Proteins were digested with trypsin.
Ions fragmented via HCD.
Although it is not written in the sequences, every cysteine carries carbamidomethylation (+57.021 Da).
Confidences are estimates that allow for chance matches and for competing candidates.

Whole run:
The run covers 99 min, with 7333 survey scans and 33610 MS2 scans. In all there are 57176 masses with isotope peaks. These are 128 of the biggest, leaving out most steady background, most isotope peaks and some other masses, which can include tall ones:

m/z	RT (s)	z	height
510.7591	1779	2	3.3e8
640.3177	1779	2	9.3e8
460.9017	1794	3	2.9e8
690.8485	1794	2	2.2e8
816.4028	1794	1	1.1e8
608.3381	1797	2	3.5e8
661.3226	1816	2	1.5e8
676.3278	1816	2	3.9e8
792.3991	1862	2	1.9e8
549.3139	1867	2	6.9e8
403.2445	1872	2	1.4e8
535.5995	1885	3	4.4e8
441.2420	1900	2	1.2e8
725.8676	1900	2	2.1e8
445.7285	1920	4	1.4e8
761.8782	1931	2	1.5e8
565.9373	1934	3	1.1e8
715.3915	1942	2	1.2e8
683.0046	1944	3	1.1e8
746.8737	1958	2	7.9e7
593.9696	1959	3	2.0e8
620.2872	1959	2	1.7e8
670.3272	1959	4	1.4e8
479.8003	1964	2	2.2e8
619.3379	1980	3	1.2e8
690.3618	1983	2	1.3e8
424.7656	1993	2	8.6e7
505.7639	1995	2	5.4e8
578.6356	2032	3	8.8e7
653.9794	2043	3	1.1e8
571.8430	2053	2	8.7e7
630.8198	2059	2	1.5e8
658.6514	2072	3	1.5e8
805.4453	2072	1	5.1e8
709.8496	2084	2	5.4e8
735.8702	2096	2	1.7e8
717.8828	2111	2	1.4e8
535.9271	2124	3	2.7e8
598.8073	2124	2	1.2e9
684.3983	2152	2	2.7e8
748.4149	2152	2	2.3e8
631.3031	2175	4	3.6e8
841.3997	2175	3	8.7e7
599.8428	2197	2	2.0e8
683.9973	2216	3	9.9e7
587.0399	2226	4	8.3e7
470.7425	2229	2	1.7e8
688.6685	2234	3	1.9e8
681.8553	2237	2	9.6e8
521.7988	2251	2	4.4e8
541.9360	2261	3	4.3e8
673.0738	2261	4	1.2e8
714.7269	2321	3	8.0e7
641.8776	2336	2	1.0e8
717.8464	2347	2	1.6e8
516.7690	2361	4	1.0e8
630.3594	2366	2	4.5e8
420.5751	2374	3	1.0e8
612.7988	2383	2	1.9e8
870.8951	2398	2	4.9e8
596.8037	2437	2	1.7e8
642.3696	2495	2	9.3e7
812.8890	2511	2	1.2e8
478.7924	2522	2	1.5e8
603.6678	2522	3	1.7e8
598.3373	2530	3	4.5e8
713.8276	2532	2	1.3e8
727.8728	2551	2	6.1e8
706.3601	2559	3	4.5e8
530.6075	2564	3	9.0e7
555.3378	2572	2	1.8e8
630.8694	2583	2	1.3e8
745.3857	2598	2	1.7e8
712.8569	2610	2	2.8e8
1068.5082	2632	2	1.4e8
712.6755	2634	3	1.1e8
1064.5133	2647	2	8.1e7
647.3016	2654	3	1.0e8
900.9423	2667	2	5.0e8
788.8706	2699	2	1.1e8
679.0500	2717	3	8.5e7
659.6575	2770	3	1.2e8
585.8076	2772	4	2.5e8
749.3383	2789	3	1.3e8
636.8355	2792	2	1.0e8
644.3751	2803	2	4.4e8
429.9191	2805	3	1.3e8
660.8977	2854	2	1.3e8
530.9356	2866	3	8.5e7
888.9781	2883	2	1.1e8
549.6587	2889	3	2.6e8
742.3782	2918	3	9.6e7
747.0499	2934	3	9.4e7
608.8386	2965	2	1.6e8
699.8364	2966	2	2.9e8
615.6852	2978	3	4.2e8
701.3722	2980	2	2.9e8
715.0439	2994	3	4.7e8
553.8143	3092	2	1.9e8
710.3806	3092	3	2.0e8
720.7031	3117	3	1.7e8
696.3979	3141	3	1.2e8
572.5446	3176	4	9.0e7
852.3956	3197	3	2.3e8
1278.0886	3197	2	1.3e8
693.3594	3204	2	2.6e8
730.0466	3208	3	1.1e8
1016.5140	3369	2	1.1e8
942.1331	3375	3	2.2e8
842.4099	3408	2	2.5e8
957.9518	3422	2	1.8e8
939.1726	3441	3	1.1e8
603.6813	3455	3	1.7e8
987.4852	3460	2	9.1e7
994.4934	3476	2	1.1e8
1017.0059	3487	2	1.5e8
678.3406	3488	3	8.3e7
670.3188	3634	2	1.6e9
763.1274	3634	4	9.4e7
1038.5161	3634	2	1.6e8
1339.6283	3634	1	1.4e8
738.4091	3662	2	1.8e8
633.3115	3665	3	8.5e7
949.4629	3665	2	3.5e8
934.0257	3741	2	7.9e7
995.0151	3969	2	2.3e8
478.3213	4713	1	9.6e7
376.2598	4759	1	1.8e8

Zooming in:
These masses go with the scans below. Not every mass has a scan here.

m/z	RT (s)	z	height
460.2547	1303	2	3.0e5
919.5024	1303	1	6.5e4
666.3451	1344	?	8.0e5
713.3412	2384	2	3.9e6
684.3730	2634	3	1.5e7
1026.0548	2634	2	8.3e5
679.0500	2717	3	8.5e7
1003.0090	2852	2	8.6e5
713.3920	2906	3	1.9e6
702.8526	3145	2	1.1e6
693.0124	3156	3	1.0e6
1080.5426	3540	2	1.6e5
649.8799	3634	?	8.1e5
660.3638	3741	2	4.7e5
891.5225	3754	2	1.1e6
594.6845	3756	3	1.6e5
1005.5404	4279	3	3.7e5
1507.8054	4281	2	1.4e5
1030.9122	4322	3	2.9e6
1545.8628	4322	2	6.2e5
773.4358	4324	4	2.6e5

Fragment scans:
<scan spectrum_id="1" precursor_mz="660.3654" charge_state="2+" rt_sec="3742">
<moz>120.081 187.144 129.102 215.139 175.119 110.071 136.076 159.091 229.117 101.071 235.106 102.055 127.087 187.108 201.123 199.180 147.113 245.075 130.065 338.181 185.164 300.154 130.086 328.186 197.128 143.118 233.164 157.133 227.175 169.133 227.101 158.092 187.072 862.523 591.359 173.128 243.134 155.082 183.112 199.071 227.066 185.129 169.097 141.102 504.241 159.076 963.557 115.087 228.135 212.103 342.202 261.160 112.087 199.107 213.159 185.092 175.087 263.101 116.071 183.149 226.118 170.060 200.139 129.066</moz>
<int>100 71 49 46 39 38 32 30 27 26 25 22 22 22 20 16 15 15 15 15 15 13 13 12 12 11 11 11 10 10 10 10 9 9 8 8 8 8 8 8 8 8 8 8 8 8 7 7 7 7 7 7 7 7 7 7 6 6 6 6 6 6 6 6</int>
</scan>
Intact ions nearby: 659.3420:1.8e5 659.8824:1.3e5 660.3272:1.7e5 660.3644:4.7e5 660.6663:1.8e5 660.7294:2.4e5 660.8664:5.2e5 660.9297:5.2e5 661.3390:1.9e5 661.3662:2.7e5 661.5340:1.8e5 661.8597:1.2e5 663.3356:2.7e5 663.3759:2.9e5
Suggested sequence: TLIIDLFNQDK (0.90)
Peak identities: 147.113 y1 +K; 504.241 y4 +NQD; 215.139 b2 +TL; 129.102 y1-18; 130.086 y1-17; 197.128 b2-18; 187.144 a2; 342.202 int. IID; 101.071 imm(Q); 120.081 imm(F)

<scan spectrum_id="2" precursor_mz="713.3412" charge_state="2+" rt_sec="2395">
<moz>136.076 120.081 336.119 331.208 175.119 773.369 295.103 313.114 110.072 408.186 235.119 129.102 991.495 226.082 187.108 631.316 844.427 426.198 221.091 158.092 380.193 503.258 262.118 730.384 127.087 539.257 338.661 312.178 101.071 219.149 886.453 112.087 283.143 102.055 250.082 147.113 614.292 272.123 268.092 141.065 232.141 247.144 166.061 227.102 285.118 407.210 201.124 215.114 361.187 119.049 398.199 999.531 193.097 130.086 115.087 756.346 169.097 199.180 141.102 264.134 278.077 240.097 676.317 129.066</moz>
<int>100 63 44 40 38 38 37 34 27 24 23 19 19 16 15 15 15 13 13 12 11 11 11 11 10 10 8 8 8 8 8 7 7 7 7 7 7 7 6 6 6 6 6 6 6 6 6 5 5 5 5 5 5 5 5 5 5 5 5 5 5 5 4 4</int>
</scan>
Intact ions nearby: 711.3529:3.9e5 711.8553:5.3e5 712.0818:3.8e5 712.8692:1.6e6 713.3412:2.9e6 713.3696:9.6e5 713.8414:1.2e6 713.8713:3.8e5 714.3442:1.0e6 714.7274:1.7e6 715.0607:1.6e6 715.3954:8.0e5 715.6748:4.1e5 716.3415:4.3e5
Suggested sequence: YGDVFNVQGDVGR (0.99)
Peak identities: 175.119 y1 +R; 232.141 y2 +G; 331.208 y3 +V; 503.258 y5 +GD; 631.316 y6 +Q; 730.384 y7 +V; 844.427 y8 +N; 991.495 y9 +F; 221.091 b2 +YG; 336.119 b3 +D; 158.092 y1-17; 215.114 y2-17; 614.292 y6-17; 193.097 a2; 219.149 int. VF-28; 247.144 int. VF; 262.118 int. FN; 272.123 int. GDV; 361.187 int. VFN; 101.071 imm(Q); 112.087 imm(R-17); 120.081 imm(F); 136.076 imm(Y)

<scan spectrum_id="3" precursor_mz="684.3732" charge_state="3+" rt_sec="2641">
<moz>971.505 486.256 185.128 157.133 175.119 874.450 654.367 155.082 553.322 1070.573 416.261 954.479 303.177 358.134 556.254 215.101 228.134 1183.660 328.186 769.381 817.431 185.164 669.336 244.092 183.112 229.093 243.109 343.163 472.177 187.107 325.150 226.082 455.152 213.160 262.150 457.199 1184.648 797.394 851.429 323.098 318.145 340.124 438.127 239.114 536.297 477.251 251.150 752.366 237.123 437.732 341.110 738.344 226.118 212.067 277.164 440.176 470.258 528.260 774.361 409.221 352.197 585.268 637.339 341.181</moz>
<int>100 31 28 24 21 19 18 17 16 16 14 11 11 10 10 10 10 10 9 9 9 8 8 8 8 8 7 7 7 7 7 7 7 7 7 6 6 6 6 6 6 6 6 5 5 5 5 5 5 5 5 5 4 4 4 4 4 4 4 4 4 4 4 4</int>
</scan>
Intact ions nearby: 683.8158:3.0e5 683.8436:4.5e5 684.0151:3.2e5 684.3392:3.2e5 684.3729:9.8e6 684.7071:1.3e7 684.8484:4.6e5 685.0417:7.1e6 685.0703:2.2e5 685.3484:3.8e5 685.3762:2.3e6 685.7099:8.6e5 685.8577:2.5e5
Suggested sequence: LALNNQDVIVPGYTHLQR (0.99)
Peak identities: 175.119 y1 +R; 303.177 y2 +Q; 416.261 y3 +L; 553.322 y4 +H; 277.164 y4^2; 817.431 y6 +YT; 409.221 y6^2; 874.450 y7 +G; 437.732 y7^2; 971.505 y8 +P; 486.256 y8^2; 1070.573 y9 +V; 1183.660 y10 +I; 185.128 b2 +LA; 769.381 b7; 536.297 y4-17; 954.479 y8-17; 477.251 y8-18^2; 851.429 b8-17; 157.133 a2; 155.082 int. PG; 185.164 int. VI-28; 187.107 int. DV-28; 213.160 int. VI; 215.101 int. DV; 228.134 int. LN; 229.093 int. NN; 239.114 int. TH; 243.109 int. NQ; 244.092 int. QD; 251.150 int. HL; 318.145 int. PGY; 328.186 int. DVI; 343.163 int. QDV; 352.197 int. THL; 358.134 int. NQD; 472.177 int. NNQD; 556.254 int. PGYTH; 669.336 int. PGYTHL

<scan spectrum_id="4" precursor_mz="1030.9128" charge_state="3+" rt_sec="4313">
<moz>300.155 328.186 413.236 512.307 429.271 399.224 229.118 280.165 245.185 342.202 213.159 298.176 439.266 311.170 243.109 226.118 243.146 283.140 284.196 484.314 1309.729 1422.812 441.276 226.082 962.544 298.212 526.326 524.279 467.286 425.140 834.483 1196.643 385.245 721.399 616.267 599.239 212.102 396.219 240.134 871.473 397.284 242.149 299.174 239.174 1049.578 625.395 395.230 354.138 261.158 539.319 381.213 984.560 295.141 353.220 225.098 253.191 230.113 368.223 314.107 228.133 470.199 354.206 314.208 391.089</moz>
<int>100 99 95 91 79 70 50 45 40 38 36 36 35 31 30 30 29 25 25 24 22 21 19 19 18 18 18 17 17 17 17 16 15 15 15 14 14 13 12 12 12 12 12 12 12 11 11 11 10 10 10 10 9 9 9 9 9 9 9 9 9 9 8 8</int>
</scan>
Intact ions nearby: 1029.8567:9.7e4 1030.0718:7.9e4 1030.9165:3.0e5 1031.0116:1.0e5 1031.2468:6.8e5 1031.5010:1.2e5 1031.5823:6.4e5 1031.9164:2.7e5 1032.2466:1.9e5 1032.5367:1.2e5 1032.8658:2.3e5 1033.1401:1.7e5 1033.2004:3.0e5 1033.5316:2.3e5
Suggested sequence: VLDLAIPVNKPGQLQSFLLSGTQNQPSLL (0.90)
Peak identities: 245.185 y2 +LL; 429.271 y4 +PS; 213.159 b2 +VL; 328.186 b3 +D; 512.307 b5 +LA; 625.395 b6 +I; 314.208 y3-18; 539.319 y5-18; 484.314 a5; 280.165 int. PSL-18; 283.140 int. PGQ; 298.176 int. PSL; 298.212 int. LAI; 300.155 int. DLA; 311.170 int. PVN; 342.202 int. LDL; 413.236 int. LDLA; 439.266 int. PVNK; 524.279 int. PGQLQ

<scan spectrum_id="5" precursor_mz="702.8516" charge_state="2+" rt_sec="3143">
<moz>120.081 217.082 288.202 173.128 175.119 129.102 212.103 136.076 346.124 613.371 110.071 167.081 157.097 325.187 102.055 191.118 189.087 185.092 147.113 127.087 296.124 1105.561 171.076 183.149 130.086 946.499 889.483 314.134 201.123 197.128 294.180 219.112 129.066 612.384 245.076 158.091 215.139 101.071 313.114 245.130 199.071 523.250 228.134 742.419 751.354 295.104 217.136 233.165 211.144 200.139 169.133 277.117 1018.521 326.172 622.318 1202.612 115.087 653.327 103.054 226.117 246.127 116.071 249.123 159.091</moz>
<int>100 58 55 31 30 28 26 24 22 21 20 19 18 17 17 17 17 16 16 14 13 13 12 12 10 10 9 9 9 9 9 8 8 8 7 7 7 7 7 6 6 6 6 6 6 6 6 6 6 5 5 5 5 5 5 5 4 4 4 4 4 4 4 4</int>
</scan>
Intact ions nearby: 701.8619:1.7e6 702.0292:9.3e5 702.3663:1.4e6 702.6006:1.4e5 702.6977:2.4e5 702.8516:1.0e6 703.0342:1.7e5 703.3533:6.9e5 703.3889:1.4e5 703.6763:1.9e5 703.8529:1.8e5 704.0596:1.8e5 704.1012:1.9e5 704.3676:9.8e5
Suggested sequence: TDEIPNIVNDFK (0.99)
Peak identities: 147.113 y1 +K; 294.180 y2 +F; 523.250 y4 +ND; 622.318 y5 +V; 946.499 y8 +PNI; 217.082 b2 +TD; 346.124 b3 +E; 129.102 y1-18; 130.086 y1-17; 199.071 b2-18; 189.087 a2; 325.187 int. IPN; 653.327 int. PNIVND; 102.055 imm(E); 120.081 imm(F)

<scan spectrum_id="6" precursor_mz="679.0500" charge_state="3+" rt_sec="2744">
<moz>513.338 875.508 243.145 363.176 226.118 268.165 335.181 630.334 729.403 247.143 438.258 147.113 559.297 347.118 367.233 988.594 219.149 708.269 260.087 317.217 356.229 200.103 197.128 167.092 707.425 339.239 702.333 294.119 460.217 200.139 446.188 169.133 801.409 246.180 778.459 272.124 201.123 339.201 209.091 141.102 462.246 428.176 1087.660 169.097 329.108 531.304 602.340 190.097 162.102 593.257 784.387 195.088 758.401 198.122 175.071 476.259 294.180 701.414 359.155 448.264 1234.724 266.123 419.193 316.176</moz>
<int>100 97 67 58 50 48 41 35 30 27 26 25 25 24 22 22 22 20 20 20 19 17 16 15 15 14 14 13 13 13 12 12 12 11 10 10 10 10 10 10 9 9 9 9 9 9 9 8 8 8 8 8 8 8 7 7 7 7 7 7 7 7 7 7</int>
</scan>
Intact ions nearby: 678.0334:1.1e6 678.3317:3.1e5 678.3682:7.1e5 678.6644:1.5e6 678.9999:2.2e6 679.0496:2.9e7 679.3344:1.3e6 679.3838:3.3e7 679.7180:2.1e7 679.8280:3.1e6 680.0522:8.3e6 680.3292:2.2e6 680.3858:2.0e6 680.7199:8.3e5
Suggested sequence: AK(carb)LSSGDVFVIPAGHPVAVK (0.45); alternatively (carb)-AKLSSGDVFVIPAGHPVAVK (0.45)
Peak identities for the first candidate: 147.113 y1 +K; 246.180 y2 +V; 317.217 y3 +A; 513.338 y5 +PV; 707.425 y7 +GH; 778.459 y8 +A; 875.508 y9 +P; 438.258 y9^2; 988.594 y10 +I; 1087.660 y11 +V; 1234.724 y12 +F; 243.145 b2 +AK(carb); 356.229 b3 +L; 801.409 b8; 226.118 b2-17; 339.201 b3-17; 784.387 b8-17; 141.102 int. PA-28; 167.092 int. GH-28; 169.097 int. PA; 169.133 int. PV-28; 175.071 int. SS; 195.088 int. GH; 197.128 int. PV; 201.123 int. LS; 219.149 int. VF-28; 247.143 int. VF; 260.087 int. SGD; 266.123 int. AGH; 268.165 int. PVA; 272.124 int. GDV; 347.118 int. SSGD; 359.155 int. SGDV; 363.176 int. PAGH; 367.233 int. PVAV; 419.193 int. GDVF; 559.297 int. PAGHPV

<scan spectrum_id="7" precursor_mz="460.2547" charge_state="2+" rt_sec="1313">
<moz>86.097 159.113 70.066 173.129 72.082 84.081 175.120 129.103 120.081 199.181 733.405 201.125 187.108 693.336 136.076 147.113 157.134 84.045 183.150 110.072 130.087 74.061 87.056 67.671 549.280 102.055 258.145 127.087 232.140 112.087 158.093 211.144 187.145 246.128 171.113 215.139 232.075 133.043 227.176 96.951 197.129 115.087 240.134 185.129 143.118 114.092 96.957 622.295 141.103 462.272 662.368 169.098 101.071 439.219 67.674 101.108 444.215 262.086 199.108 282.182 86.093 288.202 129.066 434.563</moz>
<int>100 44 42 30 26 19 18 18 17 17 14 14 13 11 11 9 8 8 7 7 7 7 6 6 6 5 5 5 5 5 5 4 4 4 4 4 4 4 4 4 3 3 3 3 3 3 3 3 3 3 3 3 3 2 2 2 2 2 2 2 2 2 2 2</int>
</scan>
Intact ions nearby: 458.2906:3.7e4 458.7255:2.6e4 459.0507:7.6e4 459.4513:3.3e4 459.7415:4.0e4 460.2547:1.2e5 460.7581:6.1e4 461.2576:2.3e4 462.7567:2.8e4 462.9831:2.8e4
Suggested sequence: SVALCTLR (0.99)
Peak identities: 175.120 y1 +R; 288.202 y2 +L; 549.280 y4 +CT; 662.368 y5 +L; 733.405 y6 +A; 187.108 b2 +SV; 258.145 b3 +A; 158.093 y1-17; 169.098 b2-18; 240.134 b3-18; 159.113 a2; 143.118 int. VA-28; 157.134 int. AL-28; 171.113 int. VA; 185.129 int. AL; 187.145 int. TL-28; 197.129 int. TL-18; 215.139 int. TL; 262.086 int. CT; 72.082 imm(V); 74.061 imm(T); 86.097 imm(L/I); 112.087 imm(R-17); 133.043 imm(C(cam))

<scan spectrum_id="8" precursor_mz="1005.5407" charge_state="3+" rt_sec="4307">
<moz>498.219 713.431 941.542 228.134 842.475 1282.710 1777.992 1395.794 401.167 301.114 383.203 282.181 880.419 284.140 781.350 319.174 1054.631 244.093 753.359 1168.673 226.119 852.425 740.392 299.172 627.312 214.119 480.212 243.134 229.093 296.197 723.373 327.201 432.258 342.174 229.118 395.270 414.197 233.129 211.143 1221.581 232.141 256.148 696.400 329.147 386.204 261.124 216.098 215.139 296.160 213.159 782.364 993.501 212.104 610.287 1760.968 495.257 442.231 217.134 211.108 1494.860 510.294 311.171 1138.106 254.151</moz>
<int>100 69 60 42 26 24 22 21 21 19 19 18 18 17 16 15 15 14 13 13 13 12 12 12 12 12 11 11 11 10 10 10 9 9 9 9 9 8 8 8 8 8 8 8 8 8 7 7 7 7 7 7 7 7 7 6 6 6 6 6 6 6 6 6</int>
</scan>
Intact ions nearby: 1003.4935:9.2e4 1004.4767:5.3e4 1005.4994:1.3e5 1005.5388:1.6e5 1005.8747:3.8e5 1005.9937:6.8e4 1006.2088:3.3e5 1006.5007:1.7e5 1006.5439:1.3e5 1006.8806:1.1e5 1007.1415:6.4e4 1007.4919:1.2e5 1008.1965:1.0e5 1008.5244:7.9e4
Suggested sequence: LNVDQGIPPTSDPWVINNIVEPALLSGR (0.99)
Peak identities: 232.141 y2 +GR; 319.174 y3 +S; 432.258 y4 +L; 713.431 y7 +PAL; 842.475 y8 +E; 941.542 y9 +V; 1054.631 y10 +I; 1168.673 y11 +N; 1282.710 y12 +N; 1395.794 y13 +I; 1494.860 y14 +V; 1777.992 y16 +PW; 1138.106 y21^2; 228.134 b2 +LN; 327.201 b3 +V; 442.231 b4 +D; 627.312 b6 +QG; 740.392 b7 +I; 696.400 y7-17; 1760.968 y16-17; 211.108 b2-17; 610.287 b6-17; 723.373 b7-17; 211.143 int. IP; 213.159 int. VI; 214.119 int. NV; 216.098 int. DQ-28; 229.093 int. NN; 229.118 int. VE; 244.093 int. DQ; 282.181 int. PAL; 284.140 int. PW; 296.160 int. PPT; 299.172 int. QGI; 301.114 int. DQG; 329.147 int. NVD; 401.167 int. PTSD; 414.197 int. DQGI; 498.219 int. PPTSD

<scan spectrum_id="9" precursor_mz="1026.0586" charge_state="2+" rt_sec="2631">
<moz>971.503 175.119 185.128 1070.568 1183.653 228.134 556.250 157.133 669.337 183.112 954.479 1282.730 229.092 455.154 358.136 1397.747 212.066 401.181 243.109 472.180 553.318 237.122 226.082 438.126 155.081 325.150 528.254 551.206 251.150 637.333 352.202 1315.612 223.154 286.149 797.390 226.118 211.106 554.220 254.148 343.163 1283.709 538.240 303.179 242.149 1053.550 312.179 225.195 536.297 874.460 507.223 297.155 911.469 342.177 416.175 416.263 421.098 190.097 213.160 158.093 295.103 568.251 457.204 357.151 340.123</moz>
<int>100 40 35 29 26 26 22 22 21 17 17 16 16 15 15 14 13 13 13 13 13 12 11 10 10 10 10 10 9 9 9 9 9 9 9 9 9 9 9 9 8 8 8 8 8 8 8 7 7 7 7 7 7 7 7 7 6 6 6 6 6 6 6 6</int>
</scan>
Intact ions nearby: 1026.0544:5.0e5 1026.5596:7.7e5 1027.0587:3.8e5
The same neutral mass as scan 3, at another charge and at about the same time. Shared peaks include scan 3's y1, y2, y3, y4, y7, y8, y9 and y10.
Suggested sequence: LALNNQDVIVPGYTHLQR (0.99)
Peak identities: 175.119 y1 +R; 303.179 y2 +Q; 416.263 y3 +L; 553.318 y4 +H; 874.460 y7 +GYT; 971.503 y8 +P; 1070.568 y9 +V; 1183.653 y10 +I; 1282.730 y11 +V; 185.128 b2 +LA; 1397.747 b13; 158.093 y1-17; 286.149 y2-17; 536.297 y4-17; 954.479 y8-17; 1053.550 y9-17; 637.333 b6-17; 157.133 a2; 155.081 int. PG; 213.160 int. VI; 223.154 int. HL-28; 228.134 int. LN; 229.092 int. NN; 242.149 int. LQ; 243.109 int. NQ; 251.150 int. HL; 342.177 int. LNN; 343.163 int. QDV; 352.202 int. THL; 357.151 int. NNQ; 358.136 int. NQD; 457.204 int. NQDV; 472.180 int. NNQD; 556.250 int. PGYTH; 669.337 int. PGYTHL

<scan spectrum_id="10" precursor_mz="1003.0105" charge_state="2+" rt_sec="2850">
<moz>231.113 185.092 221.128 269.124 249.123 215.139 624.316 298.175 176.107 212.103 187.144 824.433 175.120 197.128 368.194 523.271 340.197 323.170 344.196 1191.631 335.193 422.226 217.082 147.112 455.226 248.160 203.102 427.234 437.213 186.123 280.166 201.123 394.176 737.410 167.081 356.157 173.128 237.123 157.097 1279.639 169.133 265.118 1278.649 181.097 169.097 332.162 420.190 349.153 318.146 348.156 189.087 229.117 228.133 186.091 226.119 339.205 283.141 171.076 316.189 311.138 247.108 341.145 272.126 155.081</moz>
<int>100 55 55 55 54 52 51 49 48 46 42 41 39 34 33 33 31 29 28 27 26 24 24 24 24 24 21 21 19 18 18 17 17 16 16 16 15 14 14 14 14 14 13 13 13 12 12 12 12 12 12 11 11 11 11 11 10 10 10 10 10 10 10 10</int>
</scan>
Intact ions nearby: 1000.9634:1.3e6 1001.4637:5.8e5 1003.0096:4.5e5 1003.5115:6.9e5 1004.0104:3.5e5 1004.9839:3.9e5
Suggested sequence: FTLTTYSPNGVSITTSSTK (0.99)
Peak identities: 147.112 y1 +K; 248.160 y2 +T; 335.193 y3 +S; 422.226 y4 +S; 523.271 y5 +T; 624.316 y6 +T; 737.410 y7 +I; 824.433 y8 +S; 1191.631 y12; 1278.649 y13 +S; 249.123 b2 +FT; 231.113 b2-18; 344.196 b3-18; 221.128 a2; 269.124 int. PNG; 298.175 int. TLT-18; 316.189 int. TLT; 348.156 int. YSP; 356.157 int. SPNG; 368.194 int. PNGV; 455.226 int. PNGVS

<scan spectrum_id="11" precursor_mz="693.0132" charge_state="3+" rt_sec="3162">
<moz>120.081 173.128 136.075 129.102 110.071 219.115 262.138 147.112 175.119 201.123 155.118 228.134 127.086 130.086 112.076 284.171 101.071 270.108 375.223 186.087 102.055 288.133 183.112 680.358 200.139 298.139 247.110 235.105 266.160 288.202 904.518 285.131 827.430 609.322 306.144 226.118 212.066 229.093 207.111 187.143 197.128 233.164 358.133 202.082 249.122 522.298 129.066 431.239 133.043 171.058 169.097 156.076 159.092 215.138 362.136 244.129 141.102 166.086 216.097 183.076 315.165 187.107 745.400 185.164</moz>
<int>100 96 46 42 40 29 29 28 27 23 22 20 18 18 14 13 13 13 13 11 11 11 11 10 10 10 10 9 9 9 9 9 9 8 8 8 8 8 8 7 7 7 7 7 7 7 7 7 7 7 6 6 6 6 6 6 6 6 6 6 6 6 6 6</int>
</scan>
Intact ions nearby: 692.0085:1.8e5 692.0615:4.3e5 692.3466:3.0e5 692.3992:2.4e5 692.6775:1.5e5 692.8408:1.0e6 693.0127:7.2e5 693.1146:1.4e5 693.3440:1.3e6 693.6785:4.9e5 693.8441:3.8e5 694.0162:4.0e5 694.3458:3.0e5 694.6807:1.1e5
Suggested sequence: M(ox)VDSLVGQNLCVSNIFHK (0.90)
Peak identities: 147.112 y1 +K; 284.171 y2 +H; 431.239 y3 +F; 745.400 y6 +SNI; 247.110 b2 +M(ox)V; 362.136 b3 +D; 129.102 y1-18; 130.086 y1-17; 266.160 y2-18; 827.430 y7-17; 183.112 b2-64; 298.139 b3-64; 219.115 a2; 315.165 int. SNI; 101.071 imm(Q); 110.071 imm(H); 120.081 imm(F); 133.043 imm(C(cam))

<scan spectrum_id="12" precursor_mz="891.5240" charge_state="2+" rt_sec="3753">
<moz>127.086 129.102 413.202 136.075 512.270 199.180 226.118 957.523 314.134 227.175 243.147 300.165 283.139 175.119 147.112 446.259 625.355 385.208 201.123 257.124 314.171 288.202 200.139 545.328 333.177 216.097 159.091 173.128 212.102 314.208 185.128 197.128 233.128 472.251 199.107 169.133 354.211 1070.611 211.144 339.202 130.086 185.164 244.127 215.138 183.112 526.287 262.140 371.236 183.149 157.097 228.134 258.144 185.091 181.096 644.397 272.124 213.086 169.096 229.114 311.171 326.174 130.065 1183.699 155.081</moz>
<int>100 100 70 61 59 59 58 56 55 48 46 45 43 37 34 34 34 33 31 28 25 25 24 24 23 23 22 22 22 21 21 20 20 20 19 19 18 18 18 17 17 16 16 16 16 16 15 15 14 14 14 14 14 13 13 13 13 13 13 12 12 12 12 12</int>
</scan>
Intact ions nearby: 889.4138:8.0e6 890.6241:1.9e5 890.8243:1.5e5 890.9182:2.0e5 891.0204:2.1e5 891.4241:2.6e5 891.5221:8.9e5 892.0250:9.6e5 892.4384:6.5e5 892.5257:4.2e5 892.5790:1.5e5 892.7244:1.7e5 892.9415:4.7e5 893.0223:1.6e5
Suggested sequence: AK(carb)GVSLLLPTDVVIADK (0.90)
Peak identities: 147.112 y1 +K; 262.140 y2 +D; 333.177 y3 +A; 446.259 y4 +I; 545.328 y5 +V; 644.397 y6 +V; 957.523 y9 +PTD; 1070.611 y10 +L; 1183.699 y11 +L; 243.147 b2 +AK(carb); 300.165 b3 +G; 129.102 y1-18; 130.086 y1-17; 244.127 y2-18; 226.118 b2-17; 283.139 b3-17; 314.134 int. PTD; 314.171 int. DVV; 314.208 int. SLL; 413.202 int. PTDV; 512.270 int. PTDVV; 625.355 int. PTDVVI

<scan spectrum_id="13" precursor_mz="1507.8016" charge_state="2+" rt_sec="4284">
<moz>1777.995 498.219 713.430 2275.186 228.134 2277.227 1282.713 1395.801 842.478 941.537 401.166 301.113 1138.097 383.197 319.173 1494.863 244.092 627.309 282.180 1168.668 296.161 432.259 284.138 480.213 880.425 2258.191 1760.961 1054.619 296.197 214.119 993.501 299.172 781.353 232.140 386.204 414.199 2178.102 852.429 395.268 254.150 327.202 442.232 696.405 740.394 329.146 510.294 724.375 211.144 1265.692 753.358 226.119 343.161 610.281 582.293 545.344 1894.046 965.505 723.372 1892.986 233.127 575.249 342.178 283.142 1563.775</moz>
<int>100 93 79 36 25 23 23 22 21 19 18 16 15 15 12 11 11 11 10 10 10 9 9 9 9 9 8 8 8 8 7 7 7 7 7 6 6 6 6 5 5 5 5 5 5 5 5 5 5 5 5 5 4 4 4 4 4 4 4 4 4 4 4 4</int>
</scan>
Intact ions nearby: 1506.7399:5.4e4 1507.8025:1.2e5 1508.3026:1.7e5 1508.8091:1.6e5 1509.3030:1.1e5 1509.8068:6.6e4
Same neutral mass as scan 8, at another charge and at about the same time. Shared peaks include scan 8's y9, y10, y11, y12, y13, y14, y16 and y21^2.
Suggested sequence: LNVDQGIPPTSDPWVINNIVEPALLSGR (0.99)
Peak identities: 232.140 y2 +GR; 319.173 y3 +S; 432.259 y4 +L; 545.344 y5 +L; 713.430 y7 +PA; 842.478 y8 +E; 941.537 y9 +V; 1054.619 y10 +I; 1168.668 y11 +N; 1282.713 y12 +N; 1395.801 y13 +I; 1494.863 y14 +V; 1777.995 y16 +PW; 2275.186 y21; 1138.097 y21^2; 228.134 b2 +LN; 327.202 b3 +V; 442.232 b4 +D; 627.309 b6 +QG; 740.394 b7 +I; 696.405 y7-17; 1265.692 y12-17; 1760.961 y16-17; 2258.191 y21-17; 610.281 b6-17; 723.372 b7-17; 211.144 int. IP; 214.119 int. NV; 244.092 int. DQ; 282.180 int. PAL; 284.138 int. PW; 296.161 int. PPT; 299.172 int. QGI; 301.113 int. DQG; 329.146 int. NVD; 342.178 int. INN; 343.161 int. VDQ; 395.268 int. PALL; 401.166 int. PTSD; 414.199 int. DQGI; 498.219 int. PPTSD; 724.375 int. PWVINN

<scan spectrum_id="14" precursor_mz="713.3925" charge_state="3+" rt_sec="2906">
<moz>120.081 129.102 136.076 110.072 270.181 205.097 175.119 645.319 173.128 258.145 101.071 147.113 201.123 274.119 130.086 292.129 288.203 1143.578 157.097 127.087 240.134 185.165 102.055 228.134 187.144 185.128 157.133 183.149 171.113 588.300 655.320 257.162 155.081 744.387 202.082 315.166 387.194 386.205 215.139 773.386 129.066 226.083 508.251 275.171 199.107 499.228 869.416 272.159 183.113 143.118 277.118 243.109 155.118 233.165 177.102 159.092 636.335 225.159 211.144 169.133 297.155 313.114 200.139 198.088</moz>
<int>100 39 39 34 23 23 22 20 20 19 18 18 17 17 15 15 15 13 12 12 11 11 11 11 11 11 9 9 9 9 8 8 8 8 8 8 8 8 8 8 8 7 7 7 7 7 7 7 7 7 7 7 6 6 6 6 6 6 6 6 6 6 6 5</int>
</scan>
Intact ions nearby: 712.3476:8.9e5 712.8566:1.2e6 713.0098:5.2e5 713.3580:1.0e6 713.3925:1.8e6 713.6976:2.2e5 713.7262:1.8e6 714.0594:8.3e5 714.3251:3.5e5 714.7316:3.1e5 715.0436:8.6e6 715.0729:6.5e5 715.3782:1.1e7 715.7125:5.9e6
Suggested sequence: VGLVQNSIALPTTAHFVDQK (0.90)
Peak identities: 147.113 y1 +K; 275.171 y2 +Q; 636.335 y5 +FVD; 773.386 y6 +H; 1143.578 y10; 157.097 b2 +VG; 270.181 b3 +L; 130.086 y1-17; 257.162 y2-18; 258.145 y2-17; 129.102 a2; 272.159 int. SIA; 297.155 int. NSI-18; 315.166 int. NSI; 386.205 int. NSIA; 499.228 int. HFVD; 508.251 int. PTTAH; 655.320 int. PTTAHF; 101.071 imm(Q); 110.072 imm(H); 120.081 imm(F)
Another precursor seems to contribute: FGSLFEVGPSQEK (2+), giving 205.097 b2; 292.129 b3; 588.300 y5; 645.319 y6; 744.387 y7

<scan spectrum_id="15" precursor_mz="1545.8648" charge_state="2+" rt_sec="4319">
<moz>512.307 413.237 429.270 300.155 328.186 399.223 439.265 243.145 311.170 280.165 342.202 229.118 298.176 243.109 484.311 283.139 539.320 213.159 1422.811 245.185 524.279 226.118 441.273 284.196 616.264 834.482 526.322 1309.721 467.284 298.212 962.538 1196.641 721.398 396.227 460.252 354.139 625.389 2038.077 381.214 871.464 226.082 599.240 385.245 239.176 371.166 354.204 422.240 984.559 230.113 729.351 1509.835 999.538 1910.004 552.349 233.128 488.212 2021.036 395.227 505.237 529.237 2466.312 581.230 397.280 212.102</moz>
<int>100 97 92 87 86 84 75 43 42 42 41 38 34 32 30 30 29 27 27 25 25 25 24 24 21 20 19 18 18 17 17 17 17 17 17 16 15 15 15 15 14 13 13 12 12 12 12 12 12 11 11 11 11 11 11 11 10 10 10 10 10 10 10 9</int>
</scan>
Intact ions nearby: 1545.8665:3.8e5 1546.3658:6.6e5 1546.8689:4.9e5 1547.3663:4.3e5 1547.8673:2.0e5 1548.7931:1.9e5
The same neutral mass as scan 4, at another charge and at about the same time. Shared peaks include scan 4's b2, b3, b5, b6, y2 and y4.
Suggested sequence: VLDLAIPVNKPGQLQSFLLSGTQNQPSLL (0.85)
Peak identities: 245.185 y2 +LL; 429.270 y4 +PS; 2466.312 y23; 213.159 b2 +VL; 328.186 b3 +D; 441.273 b4 +L; 512.307 b5 +A; 625.389 b6 +I; 539.320 y5-18; 484.311 a5; 280.165 int. PSL-18; 283.139 int. PGQ; 298.176 int. PSL; 298.212 int. LAI; 300.155 int. DLA; 311.170 int. PVN; 342.202 int. LDL; 371.166 int. QNQ; 413.237 int. LDLA; 439.265 int. PVNK; 524.279 int. PGQLQ

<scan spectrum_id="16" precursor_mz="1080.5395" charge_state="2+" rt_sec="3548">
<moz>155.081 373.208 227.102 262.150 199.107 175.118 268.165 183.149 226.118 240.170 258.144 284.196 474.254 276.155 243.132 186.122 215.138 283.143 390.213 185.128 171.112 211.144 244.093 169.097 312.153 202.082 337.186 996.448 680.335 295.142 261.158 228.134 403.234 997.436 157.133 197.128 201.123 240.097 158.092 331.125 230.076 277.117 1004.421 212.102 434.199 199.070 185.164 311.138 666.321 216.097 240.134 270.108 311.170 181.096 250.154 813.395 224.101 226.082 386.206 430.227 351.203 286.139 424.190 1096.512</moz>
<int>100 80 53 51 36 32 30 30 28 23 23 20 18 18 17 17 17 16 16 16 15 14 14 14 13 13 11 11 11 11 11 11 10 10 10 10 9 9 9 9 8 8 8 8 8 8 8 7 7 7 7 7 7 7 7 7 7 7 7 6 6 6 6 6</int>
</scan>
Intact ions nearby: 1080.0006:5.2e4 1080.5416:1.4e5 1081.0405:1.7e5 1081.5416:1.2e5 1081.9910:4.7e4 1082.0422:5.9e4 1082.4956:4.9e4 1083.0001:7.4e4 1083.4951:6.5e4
Suggested sequence: none found

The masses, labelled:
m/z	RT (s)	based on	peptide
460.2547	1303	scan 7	SVALCTLR
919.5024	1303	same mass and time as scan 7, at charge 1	SVALCTLR
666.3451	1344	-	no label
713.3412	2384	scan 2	YGDVFNVQGDVGR
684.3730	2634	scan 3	LALNNQDVIVPGYTHLQR
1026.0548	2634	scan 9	LALNNQDVIVPGYTHLQR
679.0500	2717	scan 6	AK(carb)LSSGDVFVIPAGHPVAVK (site uncertain)
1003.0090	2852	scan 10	FTLTTYSPNGVSITTSSTK
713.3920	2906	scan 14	VGLVQNSIALPTTAHFVDQK
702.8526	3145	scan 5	TDEIPNIVNDFK
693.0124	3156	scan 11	M(ox)VDSLVGQNLCVSNIFHK
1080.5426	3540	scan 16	no label
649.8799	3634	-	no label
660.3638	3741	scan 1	TLIIDLFNQDK
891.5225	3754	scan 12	AK(carb)GVSLLLPTDVVIADK
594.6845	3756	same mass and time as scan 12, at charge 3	AK(carb)GVSLLLPTDVVIADK
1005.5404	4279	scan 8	LNVDQGIPPTSDPWVINNIVEPALLSGR
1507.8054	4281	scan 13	LNVDQGIPPTSDPWVINNIVEPALLSGR
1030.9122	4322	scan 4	VLDLAIPVNKPGQLQSFLLSGTQNQPSLL
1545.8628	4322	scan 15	VLDLAIPVNKPGQLQSFLLSGTQNQPSLL
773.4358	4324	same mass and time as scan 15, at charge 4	VLDLAIPVNKPGQLQSFLLSGTQNQPSLL